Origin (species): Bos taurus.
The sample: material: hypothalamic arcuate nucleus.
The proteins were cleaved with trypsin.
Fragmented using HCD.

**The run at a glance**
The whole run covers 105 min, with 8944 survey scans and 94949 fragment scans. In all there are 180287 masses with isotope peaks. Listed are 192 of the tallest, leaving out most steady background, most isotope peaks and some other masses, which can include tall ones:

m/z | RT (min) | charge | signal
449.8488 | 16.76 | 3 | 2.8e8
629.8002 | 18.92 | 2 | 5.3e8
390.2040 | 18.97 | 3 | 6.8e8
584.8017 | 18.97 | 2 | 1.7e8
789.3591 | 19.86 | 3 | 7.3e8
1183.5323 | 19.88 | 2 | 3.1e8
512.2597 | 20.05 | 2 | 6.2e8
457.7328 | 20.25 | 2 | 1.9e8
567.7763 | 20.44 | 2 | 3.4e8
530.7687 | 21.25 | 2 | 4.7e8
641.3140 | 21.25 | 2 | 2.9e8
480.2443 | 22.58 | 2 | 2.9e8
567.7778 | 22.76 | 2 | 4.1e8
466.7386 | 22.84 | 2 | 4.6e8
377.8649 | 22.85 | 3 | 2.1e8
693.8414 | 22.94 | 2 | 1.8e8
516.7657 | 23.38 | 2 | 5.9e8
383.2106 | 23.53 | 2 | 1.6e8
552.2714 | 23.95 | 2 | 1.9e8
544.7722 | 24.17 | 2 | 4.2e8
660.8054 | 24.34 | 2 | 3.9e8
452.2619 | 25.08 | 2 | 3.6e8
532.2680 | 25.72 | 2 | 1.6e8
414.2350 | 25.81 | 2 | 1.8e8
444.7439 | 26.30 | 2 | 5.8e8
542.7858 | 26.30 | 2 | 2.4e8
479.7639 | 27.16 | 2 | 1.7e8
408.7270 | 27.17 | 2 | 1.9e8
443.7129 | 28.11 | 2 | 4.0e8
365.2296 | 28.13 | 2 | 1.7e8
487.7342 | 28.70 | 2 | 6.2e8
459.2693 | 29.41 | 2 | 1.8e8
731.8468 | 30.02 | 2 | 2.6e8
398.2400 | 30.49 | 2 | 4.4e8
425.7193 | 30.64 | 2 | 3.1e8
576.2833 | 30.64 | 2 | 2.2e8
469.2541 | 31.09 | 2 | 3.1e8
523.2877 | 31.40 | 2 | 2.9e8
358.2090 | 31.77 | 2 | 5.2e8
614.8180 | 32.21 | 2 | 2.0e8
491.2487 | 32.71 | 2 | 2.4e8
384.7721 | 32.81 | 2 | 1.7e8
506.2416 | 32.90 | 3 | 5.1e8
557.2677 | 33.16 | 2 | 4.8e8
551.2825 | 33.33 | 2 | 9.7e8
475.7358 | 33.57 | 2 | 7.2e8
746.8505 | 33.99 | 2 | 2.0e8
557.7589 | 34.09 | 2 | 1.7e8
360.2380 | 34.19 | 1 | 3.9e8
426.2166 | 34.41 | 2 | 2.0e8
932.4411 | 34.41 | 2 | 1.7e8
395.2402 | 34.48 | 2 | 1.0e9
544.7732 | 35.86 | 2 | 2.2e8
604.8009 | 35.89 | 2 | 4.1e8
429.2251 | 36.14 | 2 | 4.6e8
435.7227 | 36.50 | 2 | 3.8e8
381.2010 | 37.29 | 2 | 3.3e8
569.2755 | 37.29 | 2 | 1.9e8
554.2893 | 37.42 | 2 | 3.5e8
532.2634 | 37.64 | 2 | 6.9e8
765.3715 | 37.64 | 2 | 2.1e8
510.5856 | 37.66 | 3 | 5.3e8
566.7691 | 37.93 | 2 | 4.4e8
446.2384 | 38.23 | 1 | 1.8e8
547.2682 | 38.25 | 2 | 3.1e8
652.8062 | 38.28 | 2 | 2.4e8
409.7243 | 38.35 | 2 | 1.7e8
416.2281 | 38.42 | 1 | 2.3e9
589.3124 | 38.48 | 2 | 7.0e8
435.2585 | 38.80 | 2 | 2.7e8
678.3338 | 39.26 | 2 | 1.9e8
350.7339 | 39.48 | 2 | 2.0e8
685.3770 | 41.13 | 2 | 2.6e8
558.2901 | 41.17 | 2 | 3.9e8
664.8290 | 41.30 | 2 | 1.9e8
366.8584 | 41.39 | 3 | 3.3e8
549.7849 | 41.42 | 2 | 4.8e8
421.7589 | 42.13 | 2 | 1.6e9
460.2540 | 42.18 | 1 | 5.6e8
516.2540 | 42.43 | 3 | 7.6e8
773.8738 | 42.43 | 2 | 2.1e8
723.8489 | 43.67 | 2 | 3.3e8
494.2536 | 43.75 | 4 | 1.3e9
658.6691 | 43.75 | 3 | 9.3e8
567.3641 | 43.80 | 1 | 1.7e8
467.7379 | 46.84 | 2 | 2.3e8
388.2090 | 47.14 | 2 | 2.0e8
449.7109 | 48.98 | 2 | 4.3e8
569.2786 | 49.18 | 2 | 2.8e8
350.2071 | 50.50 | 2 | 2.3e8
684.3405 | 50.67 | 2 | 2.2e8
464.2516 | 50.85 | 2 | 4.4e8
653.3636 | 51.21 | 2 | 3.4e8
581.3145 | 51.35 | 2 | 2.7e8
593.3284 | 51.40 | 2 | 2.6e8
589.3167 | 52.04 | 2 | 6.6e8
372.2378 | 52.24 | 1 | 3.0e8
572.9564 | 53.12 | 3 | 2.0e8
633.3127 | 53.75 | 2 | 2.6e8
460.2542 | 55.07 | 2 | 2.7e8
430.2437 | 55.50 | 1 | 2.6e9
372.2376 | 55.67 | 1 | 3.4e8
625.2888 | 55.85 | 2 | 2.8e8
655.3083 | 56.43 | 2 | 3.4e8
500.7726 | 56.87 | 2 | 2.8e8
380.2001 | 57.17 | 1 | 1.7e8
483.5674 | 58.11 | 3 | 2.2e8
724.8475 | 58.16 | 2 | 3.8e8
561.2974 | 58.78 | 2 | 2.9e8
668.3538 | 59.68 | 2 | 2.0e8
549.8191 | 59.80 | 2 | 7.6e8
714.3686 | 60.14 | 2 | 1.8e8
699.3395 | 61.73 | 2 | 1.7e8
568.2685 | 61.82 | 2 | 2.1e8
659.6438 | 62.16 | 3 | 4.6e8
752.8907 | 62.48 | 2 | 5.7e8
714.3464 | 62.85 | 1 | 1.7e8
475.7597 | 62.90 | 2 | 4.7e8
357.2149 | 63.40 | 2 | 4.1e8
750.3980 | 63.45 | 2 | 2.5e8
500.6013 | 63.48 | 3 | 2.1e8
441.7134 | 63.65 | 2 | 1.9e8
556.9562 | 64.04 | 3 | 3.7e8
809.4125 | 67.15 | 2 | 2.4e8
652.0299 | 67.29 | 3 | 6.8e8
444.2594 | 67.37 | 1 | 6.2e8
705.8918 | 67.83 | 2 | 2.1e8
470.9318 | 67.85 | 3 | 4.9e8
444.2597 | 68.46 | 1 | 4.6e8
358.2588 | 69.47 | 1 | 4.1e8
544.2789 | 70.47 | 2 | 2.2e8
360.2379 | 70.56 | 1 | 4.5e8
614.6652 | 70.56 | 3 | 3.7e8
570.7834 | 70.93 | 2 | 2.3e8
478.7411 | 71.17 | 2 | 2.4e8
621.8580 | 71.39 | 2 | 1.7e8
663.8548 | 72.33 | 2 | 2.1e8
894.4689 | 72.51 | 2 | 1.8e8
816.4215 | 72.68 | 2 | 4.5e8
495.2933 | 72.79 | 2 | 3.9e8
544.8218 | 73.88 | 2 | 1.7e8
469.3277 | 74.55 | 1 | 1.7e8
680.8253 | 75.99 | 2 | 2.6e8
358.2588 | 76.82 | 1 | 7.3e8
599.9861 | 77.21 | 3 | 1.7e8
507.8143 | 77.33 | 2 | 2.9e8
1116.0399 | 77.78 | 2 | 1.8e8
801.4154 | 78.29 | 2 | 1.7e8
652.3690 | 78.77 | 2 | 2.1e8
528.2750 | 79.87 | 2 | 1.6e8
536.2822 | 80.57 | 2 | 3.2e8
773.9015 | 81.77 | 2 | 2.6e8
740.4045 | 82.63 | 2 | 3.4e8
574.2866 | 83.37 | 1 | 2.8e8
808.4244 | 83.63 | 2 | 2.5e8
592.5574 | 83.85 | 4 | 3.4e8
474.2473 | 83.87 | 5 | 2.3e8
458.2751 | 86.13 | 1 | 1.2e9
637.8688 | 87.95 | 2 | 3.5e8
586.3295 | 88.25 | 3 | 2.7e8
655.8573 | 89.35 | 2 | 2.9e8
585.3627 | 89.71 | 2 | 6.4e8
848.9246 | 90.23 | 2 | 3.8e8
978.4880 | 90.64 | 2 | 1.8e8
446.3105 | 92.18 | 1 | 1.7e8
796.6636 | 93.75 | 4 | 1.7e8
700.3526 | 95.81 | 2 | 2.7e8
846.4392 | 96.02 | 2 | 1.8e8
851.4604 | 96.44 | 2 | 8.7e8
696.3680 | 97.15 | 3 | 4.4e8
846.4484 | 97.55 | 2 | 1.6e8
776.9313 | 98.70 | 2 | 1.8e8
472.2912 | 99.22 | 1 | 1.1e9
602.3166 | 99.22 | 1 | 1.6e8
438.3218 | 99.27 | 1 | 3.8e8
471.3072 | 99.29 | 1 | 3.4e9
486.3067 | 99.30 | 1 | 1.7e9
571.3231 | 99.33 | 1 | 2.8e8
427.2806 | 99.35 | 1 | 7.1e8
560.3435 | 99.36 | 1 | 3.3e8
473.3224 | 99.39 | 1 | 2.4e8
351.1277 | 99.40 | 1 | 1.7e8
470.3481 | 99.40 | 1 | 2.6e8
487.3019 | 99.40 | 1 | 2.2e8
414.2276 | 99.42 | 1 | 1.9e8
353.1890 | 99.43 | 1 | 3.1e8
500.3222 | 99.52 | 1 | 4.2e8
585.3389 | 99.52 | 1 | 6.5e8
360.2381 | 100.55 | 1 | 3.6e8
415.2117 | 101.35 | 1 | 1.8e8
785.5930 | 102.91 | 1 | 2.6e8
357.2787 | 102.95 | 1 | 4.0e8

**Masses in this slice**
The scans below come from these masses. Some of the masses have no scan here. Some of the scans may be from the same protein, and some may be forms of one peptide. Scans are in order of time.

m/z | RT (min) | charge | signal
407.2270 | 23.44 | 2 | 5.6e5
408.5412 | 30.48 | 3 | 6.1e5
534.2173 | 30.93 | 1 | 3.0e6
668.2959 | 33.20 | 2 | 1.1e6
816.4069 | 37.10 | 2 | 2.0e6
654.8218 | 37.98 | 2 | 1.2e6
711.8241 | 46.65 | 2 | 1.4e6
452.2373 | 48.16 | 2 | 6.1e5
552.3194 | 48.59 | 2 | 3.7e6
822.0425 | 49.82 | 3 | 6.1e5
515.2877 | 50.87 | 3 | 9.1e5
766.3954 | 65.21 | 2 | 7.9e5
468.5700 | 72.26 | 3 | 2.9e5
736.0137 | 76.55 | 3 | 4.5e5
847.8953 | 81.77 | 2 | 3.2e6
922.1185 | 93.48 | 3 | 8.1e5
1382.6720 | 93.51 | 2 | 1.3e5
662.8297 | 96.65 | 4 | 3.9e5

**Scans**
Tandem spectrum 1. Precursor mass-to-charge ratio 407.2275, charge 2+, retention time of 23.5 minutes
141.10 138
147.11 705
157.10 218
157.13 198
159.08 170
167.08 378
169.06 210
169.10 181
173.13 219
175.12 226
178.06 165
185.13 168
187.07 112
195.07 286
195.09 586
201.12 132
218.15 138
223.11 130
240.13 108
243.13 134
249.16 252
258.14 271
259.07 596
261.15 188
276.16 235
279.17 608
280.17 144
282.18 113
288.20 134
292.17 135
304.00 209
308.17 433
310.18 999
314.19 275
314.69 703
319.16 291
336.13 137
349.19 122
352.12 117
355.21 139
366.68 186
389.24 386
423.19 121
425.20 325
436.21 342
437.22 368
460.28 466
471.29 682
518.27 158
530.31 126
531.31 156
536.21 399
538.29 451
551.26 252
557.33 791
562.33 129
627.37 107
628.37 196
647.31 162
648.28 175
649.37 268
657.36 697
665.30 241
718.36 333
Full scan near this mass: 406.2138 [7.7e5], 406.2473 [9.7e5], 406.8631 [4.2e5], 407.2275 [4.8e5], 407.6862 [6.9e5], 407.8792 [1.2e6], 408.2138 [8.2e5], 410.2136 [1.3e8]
Fragment ions: 147.11 -> y1 +K | 261.15 -> y2 +N | 471.29 -> y4 +PL | 657.36 -> y6 +GE | 157.10 -> b2 +GV
Proposed sequence: GVGEPLNK - weak
From: Lysosomal alpha-mannosidase (MAN2B1, Q29451), if the peptide is right
Probably mixed in: GHLENNPALEK/3 at m/z 407.88, with 195.09 -> b2 | 276.16 -> y2 | 308.17 -> b3 | 389.24 -> y3 | 437.22 -> b4 | 460.28 -> y4 | 551.26 -> b5 | 557.33 -> y5 | 665.30 -> b6

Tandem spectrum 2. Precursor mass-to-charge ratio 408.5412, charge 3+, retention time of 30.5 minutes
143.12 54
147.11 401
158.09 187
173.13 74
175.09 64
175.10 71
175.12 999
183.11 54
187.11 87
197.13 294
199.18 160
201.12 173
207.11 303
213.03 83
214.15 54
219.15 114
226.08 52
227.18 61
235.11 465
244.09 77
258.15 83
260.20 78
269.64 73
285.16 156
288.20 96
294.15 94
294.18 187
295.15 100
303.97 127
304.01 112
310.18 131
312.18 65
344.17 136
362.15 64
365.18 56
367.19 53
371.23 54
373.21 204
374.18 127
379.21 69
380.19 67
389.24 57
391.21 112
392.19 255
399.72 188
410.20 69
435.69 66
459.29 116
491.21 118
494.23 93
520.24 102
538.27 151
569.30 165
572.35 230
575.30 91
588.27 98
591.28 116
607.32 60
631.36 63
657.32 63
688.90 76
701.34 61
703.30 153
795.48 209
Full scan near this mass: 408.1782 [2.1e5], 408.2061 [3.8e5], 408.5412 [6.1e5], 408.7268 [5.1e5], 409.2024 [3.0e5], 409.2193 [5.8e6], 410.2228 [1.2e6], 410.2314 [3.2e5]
Fragment ions: no ion series assigned
Proposed sequence: not identified

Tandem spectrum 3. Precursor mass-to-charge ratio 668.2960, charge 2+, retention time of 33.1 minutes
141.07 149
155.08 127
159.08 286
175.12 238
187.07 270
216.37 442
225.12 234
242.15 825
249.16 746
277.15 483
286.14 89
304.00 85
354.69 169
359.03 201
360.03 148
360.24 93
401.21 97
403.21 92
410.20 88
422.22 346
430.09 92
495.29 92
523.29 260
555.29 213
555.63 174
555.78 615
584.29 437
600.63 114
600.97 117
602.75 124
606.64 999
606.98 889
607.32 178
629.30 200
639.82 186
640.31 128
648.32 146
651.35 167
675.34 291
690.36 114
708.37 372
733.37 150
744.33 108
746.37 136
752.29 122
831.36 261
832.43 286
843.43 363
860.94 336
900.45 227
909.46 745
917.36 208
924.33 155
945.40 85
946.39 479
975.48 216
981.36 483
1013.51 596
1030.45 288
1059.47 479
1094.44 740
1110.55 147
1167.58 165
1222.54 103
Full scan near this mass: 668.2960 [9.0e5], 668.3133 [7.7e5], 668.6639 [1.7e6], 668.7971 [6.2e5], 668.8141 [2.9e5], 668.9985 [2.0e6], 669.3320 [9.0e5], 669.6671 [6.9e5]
Fragment ions: 175.12 -> y1 +R | 752.29 -> y6 | 924.33 -> y8 +GD | 981.36 -> y9 +G | 1094.44 -> y10 +L | 242.15 -> b2 +LQ | 917.36 -> y9-64 | 1030.45 -> y10-64 | 602.75 -> y11-18^2+ | 225.12 -> b2-17
Proposed sequence: LQLGGDADM(+15.99)EDR - strong
From: LanC-like protein 2 (LANCL2, A0AAF6DMH4)

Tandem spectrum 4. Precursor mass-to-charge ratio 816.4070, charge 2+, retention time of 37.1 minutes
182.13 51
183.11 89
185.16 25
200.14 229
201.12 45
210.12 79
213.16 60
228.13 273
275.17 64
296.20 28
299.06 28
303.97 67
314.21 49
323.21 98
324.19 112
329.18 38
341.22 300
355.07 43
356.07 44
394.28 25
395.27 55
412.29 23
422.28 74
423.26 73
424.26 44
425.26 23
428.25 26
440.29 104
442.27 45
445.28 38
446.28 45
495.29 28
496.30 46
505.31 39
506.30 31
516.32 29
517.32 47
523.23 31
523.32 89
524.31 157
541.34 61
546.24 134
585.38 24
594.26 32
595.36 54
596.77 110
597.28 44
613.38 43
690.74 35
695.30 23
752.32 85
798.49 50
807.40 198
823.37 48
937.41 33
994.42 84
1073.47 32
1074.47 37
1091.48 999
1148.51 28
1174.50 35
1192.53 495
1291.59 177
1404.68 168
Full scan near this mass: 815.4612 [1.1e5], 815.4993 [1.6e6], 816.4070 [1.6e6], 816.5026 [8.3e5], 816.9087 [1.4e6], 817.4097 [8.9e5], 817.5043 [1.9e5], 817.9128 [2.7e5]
Fragment ions: 594.26 -> y5 | 695.30 -> y6 +T | 752.32 -> y7 +G | 823.37 -> y8 +A | 937.41 -> y9 +N | 994.42 -> y10 +G | 1091.48 -> y11 +P | 546.24 -> y11^2+ | 1192.53 -> y12 +T | 596.77 -> y12^2+ | 1291.59 -> y13 +V | 1404.68 -> y14 +L | 228.13 -> b2 +QV | 341.22 -> b3 +L | 440.29 -> b4 +V | 541.34 -> b5 +T | 1073.47 -> y11-18 | 210.12 -> b2-18 | 323.21 -> b3-18 | 324.19 -> b3-17 | 422.28 -> b4-18 | 423.26 -> b4-17 | 523.32 -> b5-18 | 524.31 -> b5-17 | 200.14 -> a2 | 412.29 -> a4 | 807.40 -> precursor-18^2+ | 183.11 -> internal VT-18 | 185.16 -> internal VL-28 | 201.12 -> internal VT | 213.16 -> internal VL | 296.20 -> internal LVT-18 | 314.21 -> internal LVT
Proposed sequence: QVLVTPGNAGTAC(+57.02)SEK - very strong
From: Trifunctional purine biosynthetic protein adenosine-3 (GART, Q59A32)

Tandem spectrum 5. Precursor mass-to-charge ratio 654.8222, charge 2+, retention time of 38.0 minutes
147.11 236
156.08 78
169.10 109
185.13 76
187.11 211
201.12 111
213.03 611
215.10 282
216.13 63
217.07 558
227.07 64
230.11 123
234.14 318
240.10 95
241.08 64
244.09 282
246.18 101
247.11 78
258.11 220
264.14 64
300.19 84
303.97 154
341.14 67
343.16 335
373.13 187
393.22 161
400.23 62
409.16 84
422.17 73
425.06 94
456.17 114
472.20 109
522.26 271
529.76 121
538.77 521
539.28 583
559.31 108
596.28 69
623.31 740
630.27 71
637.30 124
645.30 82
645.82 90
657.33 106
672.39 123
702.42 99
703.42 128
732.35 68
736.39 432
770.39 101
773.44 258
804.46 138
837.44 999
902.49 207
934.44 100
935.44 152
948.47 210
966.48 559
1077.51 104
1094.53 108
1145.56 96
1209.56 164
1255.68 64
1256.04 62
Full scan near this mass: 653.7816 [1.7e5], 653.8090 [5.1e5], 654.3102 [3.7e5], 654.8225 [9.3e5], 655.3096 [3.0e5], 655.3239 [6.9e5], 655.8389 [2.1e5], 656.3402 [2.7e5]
Fragment ions: 147.11 -> y1 +K | 246.18 -> y2 +V | 393.22 -> y3 +M(+15.99) | 522.26 -> y4 +E | 623.31 -> y5 +T | 736.39 -> y6 +L | 837.44 -> y7 +T | 966.48 -> y8 +E | 1209.56 -> y10 +DQ | 215.10 -> b2 +VD | 343.16 -> b3 +Q | 472.20 -> b4 +E | 559.31 -> y5-64 | 672.39 -> y6-64 | 773.44 -> y7-64 | 902.49 -> y8-64 | 948.47 -> y8-18 | 1077.51 -> y9-17 | 538.77 -> y9-18^2+ | 1145.56 -> y10-64 | 596.28 -> y10-18^2+ | 187.11 -> a2 | 645.82 -> precursor-18^2+ | 230.11 -> internal QE-28 | 240.10 -> internal QE-18 | 244.09 -> internal DQ | 258.11 -> internal QE | 373.13 -> internal DQE
Proposed sequence: VDQETLTEM(+15.99)VK - very strong
From: LanC-like protein 2 (LANCL2, A0AAF6DMH4)

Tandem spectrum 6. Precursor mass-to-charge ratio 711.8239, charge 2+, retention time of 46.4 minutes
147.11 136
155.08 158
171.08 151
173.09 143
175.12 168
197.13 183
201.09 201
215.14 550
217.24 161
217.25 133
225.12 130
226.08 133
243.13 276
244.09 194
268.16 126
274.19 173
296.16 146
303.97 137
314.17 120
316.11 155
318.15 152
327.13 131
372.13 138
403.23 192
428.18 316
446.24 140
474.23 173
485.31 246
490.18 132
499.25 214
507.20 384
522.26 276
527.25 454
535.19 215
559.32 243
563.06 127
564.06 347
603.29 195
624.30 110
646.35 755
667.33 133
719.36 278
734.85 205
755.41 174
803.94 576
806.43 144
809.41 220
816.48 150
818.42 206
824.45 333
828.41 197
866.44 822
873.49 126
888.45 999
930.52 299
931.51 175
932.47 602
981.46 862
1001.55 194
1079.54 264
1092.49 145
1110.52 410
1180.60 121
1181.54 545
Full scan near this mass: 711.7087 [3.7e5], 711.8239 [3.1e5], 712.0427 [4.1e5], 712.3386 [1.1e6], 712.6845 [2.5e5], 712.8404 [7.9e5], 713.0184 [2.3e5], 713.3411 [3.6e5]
Fragment ions: 147.11 -> y1 +K | 888.45 -> y8 | 603.29 -> y11^2+ +PGY | 372.13 -> b4 | 535.19 -> b5 +Y | 824.45 -> y8-64 | 507.20 -> a5
Proposed sequence: C(+57.02)GPGYPSPLEAM(+15.99)K - strong
From: Methanethiol oxidase (SELENBP1, Q2KJ32)
Probably mixed in: ELAEDGYSGVEVR/2 at m/z 712.34, with 175.12 -> y1 | 243.13 -> b2 | 274.19 -> y2 | 314.17 -> b3 | 403.23 -> y3 | 559.32 -> y5 | 646.35 -> y6 | 809.41 -> y7 | 866.44 -> y8 | 981.46 -> y9 | 1181.54 -> y11

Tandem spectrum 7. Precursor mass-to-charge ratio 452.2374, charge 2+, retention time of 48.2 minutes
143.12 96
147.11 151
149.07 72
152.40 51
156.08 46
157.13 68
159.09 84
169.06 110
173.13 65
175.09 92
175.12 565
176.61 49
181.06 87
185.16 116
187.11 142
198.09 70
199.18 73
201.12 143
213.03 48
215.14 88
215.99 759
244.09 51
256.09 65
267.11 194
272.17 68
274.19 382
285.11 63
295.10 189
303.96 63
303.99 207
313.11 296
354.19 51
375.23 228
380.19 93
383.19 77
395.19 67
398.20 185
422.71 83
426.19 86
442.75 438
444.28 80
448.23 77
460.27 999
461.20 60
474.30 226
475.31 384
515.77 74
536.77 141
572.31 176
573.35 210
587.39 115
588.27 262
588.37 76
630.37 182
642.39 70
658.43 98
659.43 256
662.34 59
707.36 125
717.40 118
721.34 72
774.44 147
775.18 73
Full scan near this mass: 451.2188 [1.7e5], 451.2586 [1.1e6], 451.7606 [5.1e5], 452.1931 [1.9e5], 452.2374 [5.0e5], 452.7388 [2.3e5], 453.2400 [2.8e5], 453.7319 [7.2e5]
Fragment ions: 175.12 -> y1 +R | 274.19 -> y2 +V | 460.27 -> y3 +W | 573.35 -> y4 +L | 630.37 -> y5 +G | 717.40 -> y6 +S | 169.06 -> b2-18 | 256.09 -> b3-18 | 313.11 -> b4-18 | 426.19 -> b5-18 | 159.09 -> imm. W
Proposed sequence: EGSGLWVR - very strong
From: Lysosomal alpha-mannosidase (MAN2B1, Q29451)
Probably mixed in: QDALVSLR/2 at m/z 451.26, with 244.09 -> b2 | 375.23 -> y3 | 474.30 -> y4 | 587.39 -> y5 | 658.43 -> y6

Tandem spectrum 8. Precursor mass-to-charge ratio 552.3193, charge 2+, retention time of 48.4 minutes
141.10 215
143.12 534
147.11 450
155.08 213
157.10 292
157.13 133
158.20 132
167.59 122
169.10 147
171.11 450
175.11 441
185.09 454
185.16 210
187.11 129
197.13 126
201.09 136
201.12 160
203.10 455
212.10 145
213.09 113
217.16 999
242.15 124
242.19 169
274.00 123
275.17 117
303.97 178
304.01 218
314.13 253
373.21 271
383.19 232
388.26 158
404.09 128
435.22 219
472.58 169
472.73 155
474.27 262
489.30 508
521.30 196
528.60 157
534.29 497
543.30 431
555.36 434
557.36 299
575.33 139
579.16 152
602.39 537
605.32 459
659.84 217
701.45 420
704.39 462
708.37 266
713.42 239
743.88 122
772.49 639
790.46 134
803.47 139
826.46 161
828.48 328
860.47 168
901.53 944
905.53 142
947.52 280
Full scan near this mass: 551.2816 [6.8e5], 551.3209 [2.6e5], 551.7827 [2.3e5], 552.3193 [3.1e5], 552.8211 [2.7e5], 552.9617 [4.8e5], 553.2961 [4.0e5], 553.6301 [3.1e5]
Fragment ions: 147.11 -> y1 +K | 388.26 -> y4 +GIA | 489.30 -> y5 +T | 602.39 -> y6 +I | 701.45 -> y7 +V | 772.49 -> y8 +A | 901.53 -> y9 +E | 203.10 -> b2 +TT | 201.12 -> y2-17 | 185.09 -> b2-18 | 314.13 -> b3-18 | 175.11 -> a2 | 242.15 -> internal GIA
Proposed sequence: TTEAVITGIAK - very strong
From: Trifunctional purine biosynthetic protein adenosine-3 (GART, Q59A32)

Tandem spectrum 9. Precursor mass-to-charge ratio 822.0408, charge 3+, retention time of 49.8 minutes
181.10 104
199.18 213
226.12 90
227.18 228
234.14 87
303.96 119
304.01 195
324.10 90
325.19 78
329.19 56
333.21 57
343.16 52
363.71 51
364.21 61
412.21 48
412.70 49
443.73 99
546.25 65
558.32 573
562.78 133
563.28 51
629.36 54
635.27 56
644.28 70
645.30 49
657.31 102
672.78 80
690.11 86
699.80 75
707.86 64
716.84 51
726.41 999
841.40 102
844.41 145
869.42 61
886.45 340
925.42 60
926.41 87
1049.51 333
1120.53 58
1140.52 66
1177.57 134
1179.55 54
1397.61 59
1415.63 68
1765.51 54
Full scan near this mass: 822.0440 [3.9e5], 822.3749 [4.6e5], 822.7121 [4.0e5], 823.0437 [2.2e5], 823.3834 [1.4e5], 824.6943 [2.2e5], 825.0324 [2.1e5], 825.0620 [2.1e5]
Fragment ions: 234.14 -> y2 +SK | 333.21 -> y3 +V | 558.32 -> y5 +PQ | 629.36 -> y6 +A | 726.41 -> y7 +P | 363.71 -> y7^2+ | 886.45 -> y8 +C(+57.02) | 443.73 -> y8^2+ | 1049.51 -> y9 +Y | 1120.53 -> y10 +A | 1177.57 -> y11 +G | 227.18 -> b2 +LL | 657.31 -> b6 | 925.42 -> b9 +GPN | 1140.52 -> b12 +TGG | 869.42 -> y8-17 | 199.18 -> a2 | 226.12 -> internal PQ | 324.10 -> internal YC(+57.02) | 325.19 -> internal PQV
Proposed sequence: LLEGDEGPNTGGM(+15.99)GAYC(+57.02)PAPQVSK - very strong
From: Trifunctional purine biosynthetic protein adenosine-3 (GART, Q59A32)

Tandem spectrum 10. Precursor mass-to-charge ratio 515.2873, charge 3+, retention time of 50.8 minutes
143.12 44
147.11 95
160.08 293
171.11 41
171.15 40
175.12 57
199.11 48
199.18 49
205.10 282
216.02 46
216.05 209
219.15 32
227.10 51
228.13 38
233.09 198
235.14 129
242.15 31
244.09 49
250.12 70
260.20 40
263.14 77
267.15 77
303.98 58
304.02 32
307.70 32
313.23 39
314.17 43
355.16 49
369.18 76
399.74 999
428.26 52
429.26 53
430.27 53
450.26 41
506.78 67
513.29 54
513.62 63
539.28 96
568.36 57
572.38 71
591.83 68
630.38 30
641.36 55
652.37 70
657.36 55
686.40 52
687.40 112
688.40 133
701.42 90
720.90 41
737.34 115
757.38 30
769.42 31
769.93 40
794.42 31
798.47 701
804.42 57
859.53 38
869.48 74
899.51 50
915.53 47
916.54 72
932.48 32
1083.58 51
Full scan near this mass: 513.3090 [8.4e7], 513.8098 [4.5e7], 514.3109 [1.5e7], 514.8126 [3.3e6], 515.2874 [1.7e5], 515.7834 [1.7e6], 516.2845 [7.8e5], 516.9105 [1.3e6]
Fragment ions: 147.11 -> y1 +K | 568.36 -> y5 | 869.48 -> y8 +ATE | 1083.58 -> y10 +DV | 591.83 -> y11^2+ +V | 641.36 -> y12^2+ +V | 263.14 -> b2 +VY | 657.36 -> b6-18 | 235.14 -> a2
Proposed sequence: VYVVDVATEPRAPK - strong
From: Methanethiol oxidase (SELENBP1, Q2KJ32)

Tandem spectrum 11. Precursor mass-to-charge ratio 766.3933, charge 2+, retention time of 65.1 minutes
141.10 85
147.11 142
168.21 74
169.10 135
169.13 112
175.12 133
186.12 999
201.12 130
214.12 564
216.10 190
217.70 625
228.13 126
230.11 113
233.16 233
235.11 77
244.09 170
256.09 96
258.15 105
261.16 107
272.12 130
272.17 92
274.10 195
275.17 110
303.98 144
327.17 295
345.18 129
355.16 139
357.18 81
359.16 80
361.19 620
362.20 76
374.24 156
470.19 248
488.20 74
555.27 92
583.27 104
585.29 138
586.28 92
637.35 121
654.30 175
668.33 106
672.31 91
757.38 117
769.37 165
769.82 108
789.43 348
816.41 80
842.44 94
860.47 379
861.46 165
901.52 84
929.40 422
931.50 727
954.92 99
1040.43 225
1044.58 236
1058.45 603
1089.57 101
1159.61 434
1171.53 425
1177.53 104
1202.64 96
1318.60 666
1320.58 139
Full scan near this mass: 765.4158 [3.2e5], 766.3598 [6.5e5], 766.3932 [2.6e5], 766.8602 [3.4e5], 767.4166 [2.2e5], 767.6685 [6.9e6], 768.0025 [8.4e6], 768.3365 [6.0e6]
Fragment ions: 147.11 -> y1 +K | 275.17 -> y2 +Q | 374.24 -> y3 +V | 789.43 -> y7 | 860.47 -> y8 +A | 931.50 -> y9 +A | 1044.58 -> y10 +I | 1159.61 -> y11 +D | 274.10 -> b3 +ESG | 488.20 -> b5 +VD | 672.31 -> b7 +IA | 258.15 -> y2-17 | 256.09 -> b3-18 | 355.16 -> b4-18 | 470.19 -> b5-18 | 583.27 -> b6-18 | 654.30 -> b7-18 | 757.38 -> precursor-18^2+ | 272.12 -> internal GVD | 359.16 -> internal SGVD
Proposed sequence: ESGVDIAAGNMLVQK - very strong
From: Trifunctional purine biosynthetic protein adenosine-3 (GART, Q59A32)
Probably mixed in: NVFIEC(+57.02)TGTDFTK/2 at m/z 766.36, with 214.12 -> b2 | 361.19 -> b3 | 769.37 -> y7 | 929.40 -> y8 | 1058.45 -> y9 | 1171.53 -> y10 | 1318.60 -> y11

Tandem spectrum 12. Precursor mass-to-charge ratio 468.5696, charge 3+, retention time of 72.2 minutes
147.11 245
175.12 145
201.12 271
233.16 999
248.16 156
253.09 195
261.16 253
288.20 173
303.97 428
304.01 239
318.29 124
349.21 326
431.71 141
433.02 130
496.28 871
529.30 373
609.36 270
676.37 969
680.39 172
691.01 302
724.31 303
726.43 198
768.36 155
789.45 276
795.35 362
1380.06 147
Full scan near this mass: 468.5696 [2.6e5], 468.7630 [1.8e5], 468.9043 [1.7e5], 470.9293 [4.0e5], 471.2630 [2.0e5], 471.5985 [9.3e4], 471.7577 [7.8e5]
Fragment ions: 147.11 -> y1 +K | 248.16 -> y2 +T | 349.21 -> y3 +T | 496.28 -> y4 +F | 609.36 -> y5 +L | 680.39 -> y6 +A | 724.31 -> b6 | 795.35 -> b7 +A
Proposed sequence: AWHDVDALFTTK - very strong
From: Spermatogenesis-defective protein 39 homolog (VIPAS39, A5D796)

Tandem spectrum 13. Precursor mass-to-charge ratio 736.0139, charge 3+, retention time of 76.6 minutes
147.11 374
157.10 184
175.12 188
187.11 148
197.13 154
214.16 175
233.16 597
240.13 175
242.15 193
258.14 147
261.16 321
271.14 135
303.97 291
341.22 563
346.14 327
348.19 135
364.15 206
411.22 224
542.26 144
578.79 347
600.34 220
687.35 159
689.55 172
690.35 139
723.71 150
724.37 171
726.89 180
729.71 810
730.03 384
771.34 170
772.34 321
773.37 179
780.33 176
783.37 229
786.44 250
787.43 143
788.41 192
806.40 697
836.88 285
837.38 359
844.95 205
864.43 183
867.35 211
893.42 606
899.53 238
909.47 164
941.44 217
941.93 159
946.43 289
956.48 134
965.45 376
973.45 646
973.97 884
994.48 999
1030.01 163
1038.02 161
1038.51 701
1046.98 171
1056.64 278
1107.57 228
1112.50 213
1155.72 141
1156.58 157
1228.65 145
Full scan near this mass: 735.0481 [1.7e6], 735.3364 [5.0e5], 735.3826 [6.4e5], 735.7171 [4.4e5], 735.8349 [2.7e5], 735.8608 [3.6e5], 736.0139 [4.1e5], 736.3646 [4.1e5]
Fragment ions: 175.12 -> y1 +R | 780.33 -> y6 | 867.35 -> y7 +S | 836.88 -> y14^2+ | 973.45 -> y16^2+ +SW | 1046.98 -> y17^2+ +F | 261.16 -> b2 +IF | 348.19 -> b3 +S | 771.34 -> y13-18^2+ | 941.44 -> y16-64^2+ | 233.16 -> a2 | 837.38 -> y14^2+ isotope
Proposed sequence: IFSWLQQEGHLSEEEM(+15.99)AR - strong
From: Trifunctional purine biosynthetic protein adenosine-3 (GART, Q59A32)

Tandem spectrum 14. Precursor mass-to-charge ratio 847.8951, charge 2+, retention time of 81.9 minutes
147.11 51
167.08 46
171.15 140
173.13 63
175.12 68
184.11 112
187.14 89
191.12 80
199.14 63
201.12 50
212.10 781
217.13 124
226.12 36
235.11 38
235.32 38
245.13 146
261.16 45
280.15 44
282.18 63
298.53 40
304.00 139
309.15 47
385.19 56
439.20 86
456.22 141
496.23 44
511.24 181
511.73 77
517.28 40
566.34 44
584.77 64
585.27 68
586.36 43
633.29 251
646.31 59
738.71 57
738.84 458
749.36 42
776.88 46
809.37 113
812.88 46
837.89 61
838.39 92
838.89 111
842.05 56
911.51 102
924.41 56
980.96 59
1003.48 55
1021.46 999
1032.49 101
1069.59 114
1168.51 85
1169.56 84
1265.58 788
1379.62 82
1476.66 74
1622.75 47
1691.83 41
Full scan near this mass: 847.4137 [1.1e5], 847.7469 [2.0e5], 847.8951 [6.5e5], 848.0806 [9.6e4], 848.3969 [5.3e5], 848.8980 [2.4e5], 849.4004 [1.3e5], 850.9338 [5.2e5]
Fragment ions: 175.12 -> y1 +R | 646.31 -> y6 | 809.37 -> y7 +Y | 924.41 -> y8 +D | 1021.46 -> y9 +P | 584.77 -> y10^2+ +F | 1265.58 -> y11 +P | 633.29 -> y11^2+ | 1379.62 -> y12 +N | 738.84 -> y13^2+ +P | 191.12 -> a2 | 838.89 -> precursor-18^2+ | 184.11 -> internal PN-28 | 212.10 -> internal PN | 217.13 -> internal FP-28 | 245.13 -> internal FP | 309.15 -> internal PNP | 456.22 -> internal FPNP | 585.27 -> y10^2+ isotope
Proposed sequence: AFPNPFPDYEAAAER - very strong
From: LanC-like protein 2 (LANCL2, A0AAF6DMH4)

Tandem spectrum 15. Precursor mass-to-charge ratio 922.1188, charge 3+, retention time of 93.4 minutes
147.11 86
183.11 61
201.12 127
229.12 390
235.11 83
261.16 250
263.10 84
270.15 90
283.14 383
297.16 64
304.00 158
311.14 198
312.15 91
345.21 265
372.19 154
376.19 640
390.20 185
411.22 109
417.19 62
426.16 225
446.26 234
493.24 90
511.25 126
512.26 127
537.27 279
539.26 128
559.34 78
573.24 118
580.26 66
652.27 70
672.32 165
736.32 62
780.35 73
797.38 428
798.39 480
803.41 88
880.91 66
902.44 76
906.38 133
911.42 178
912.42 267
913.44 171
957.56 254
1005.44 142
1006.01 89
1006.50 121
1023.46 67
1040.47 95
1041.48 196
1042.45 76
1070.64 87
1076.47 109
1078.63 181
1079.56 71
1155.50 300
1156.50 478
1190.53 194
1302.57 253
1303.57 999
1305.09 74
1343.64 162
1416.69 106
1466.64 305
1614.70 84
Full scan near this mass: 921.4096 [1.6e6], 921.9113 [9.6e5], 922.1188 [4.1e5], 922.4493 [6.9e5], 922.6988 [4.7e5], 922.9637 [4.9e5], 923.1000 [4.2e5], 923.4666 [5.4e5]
Fragment ions: 147.11 -> y1 +K | 345.21 -> y3 +PT | 446.26 -> y4 +T | 559.34 -> y5 +L | 957.56 -> y9 | 1070.64 -> y10 +L | 1006.01 -> y20^2+ | 417.19 -> b4 | 580.26 -> b5 +Y | 1076.47 -> b11 | 913.44 -> y18-17^2+ | 270.15 -> b3-18 | 736.32 -> b7-18 | 1006.50 -> y20^2+ isotope
Proposed sequence: SSLEYSSPAPGGC(+57.02)GDQTLGDLLLTPTK - strong
From: Trifunctional purine biosynthetic protein adenosine-3 (GART, Q59A32)
Probably mixed in: IDFYFDENPYFENK/2 at m/z 920.91, with 229.12 -> b2 | 261.16 -> y2 | 376.19 -> b3 | 390.20 -> y3 | 797.38 -> y6 | 911.42 -> y7 | 1040.47 -> y8

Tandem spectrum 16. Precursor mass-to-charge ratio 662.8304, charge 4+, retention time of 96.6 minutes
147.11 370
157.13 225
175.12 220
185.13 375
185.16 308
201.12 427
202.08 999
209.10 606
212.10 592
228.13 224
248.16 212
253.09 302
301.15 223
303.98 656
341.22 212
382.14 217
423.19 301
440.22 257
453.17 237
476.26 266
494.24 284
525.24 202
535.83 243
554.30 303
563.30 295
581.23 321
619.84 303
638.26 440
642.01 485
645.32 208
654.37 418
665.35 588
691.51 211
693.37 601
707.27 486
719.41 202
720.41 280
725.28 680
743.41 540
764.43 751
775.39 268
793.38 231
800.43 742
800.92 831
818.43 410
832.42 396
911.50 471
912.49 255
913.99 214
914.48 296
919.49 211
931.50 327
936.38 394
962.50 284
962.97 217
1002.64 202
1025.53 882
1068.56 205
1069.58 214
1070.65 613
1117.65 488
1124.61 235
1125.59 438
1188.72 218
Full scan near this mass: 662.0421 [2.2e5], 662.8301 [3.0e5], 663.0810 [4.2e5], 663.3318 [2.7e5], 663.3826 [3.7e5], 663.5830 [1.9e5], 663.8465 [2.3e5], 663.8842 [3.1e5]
Fragment ions: 147.11 -> y1 +K | 248.16 -> y2 +T | 476.26 -> y4 +DI | 818.43 -> y7 +NVE | 931.50 -> y8 +I | 1068.56 -> y9 +H | 1125.59 -> y10 +G | 563.30 -> y10^2+ | 619.84 -> y11^2+ +L | 693.37 -> y12^2+ +F | 800.43 -> y14^2+ +DV | 913.99 -> y16^2+ +NI | 962.50 -> y17^2+ +P | 642.01 -> y17^3+ | 253.09 -> b2 +DH | 382.14 -> b3 +E | 453.17 -> b4 +A | 581.23 -> b5 +Q | 638.26 -> b6 +G | 725.28 -> b7 +S | 936.38 -> b9 +PN | 525.24 -> b10^2+ +I | 914.48 -> y8-17 | 554.30 -> y10-18^2+ | 1025.53 -> y19-18^2+ | 707.27 -> b7-18 | 212.10 -> internal PN | 228.13 -> internal NI | 440.22 -> internal PNID
Proposed sequence: DHEAQGSPNIDVFLGHINVEDITK - very strong
From: Complement C1r subcomponent (C1R, A0A3Q1MGP1)

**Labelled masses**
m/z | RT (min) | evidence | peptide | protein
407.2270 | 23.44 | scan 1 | GVGEPLNK (uncertain) | MAN2B1, if the peptide is right
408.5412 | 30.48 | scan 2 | unassigned | -
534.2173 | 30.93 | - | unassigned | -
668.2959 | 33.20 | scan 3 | LQLGGDADM(+15.99)EDR | LANCL2
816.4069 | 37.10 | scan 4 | QVLVTPGNAGTAC(+57.02)SEK | GART
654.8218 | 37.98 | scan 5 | VDQETLTEM(+15.99)VK | LANCL2
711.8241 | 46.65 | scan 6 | C(+57.02)GPGYPSPLEAM(+15.99)K | SELENBP1
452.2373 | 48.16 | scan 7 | EGSGLWVR | MAN2B1
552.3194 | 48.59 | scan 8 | TTEAVITGIAK | GART
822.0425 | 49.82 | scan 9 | LLEGDEGPNTGGM(+15.99)GAYC(+57.02)PAPQVSK | GART
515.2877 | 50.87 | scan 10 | VYVVDVATEPRAPK | SELENBP1
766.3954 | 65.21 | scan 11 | ESGVDIAAGNMLVQK | GART
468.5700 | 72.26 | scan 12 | AWHDVDALFTTK | VIPAS39
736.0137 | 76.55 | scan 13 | IFSWLQQEGHLSEEEM(+15.99)AR | GART
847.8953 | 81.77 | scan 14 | AFPNPFPDYEAAAER | LANCL2
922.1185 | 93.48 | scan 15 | SSLEYSSPAPGGC(+57.02)GDQTLGDLLLTPTK | GART
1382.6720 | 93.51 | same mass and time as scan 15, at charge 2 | SSLEYSSPAPGGC(+57.02)GDQTLGDLLLTPTK | GART
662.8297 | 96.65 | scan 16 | DHEAQGSPNIDVFLGHINVEDITK | C1R

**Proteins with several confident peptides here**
- Scans 3, 5 and 14: 3 peptides of LanC-like protein 2 (LANCL2, A0AAF6DMH4). These scans cover residues 11-37 and 275-285 of its 451 residues.
- Scans 4, 8, 9, 11, 13 and 15: 6 peptides of Trifunctional purine biosynthetic protein adenosine-3 (GART, Q59A32). These scans cover residues 29-44, 221-244, 439-453, 547-557, 634-660 and 712-729 of its 1010 residues.
- Scans 6 and 10: 2 peptides of Methanethiol oxidase (SELENBP1, Q2KJ32). These scans cover residues 8-20 and 104-117 of its 472 residues.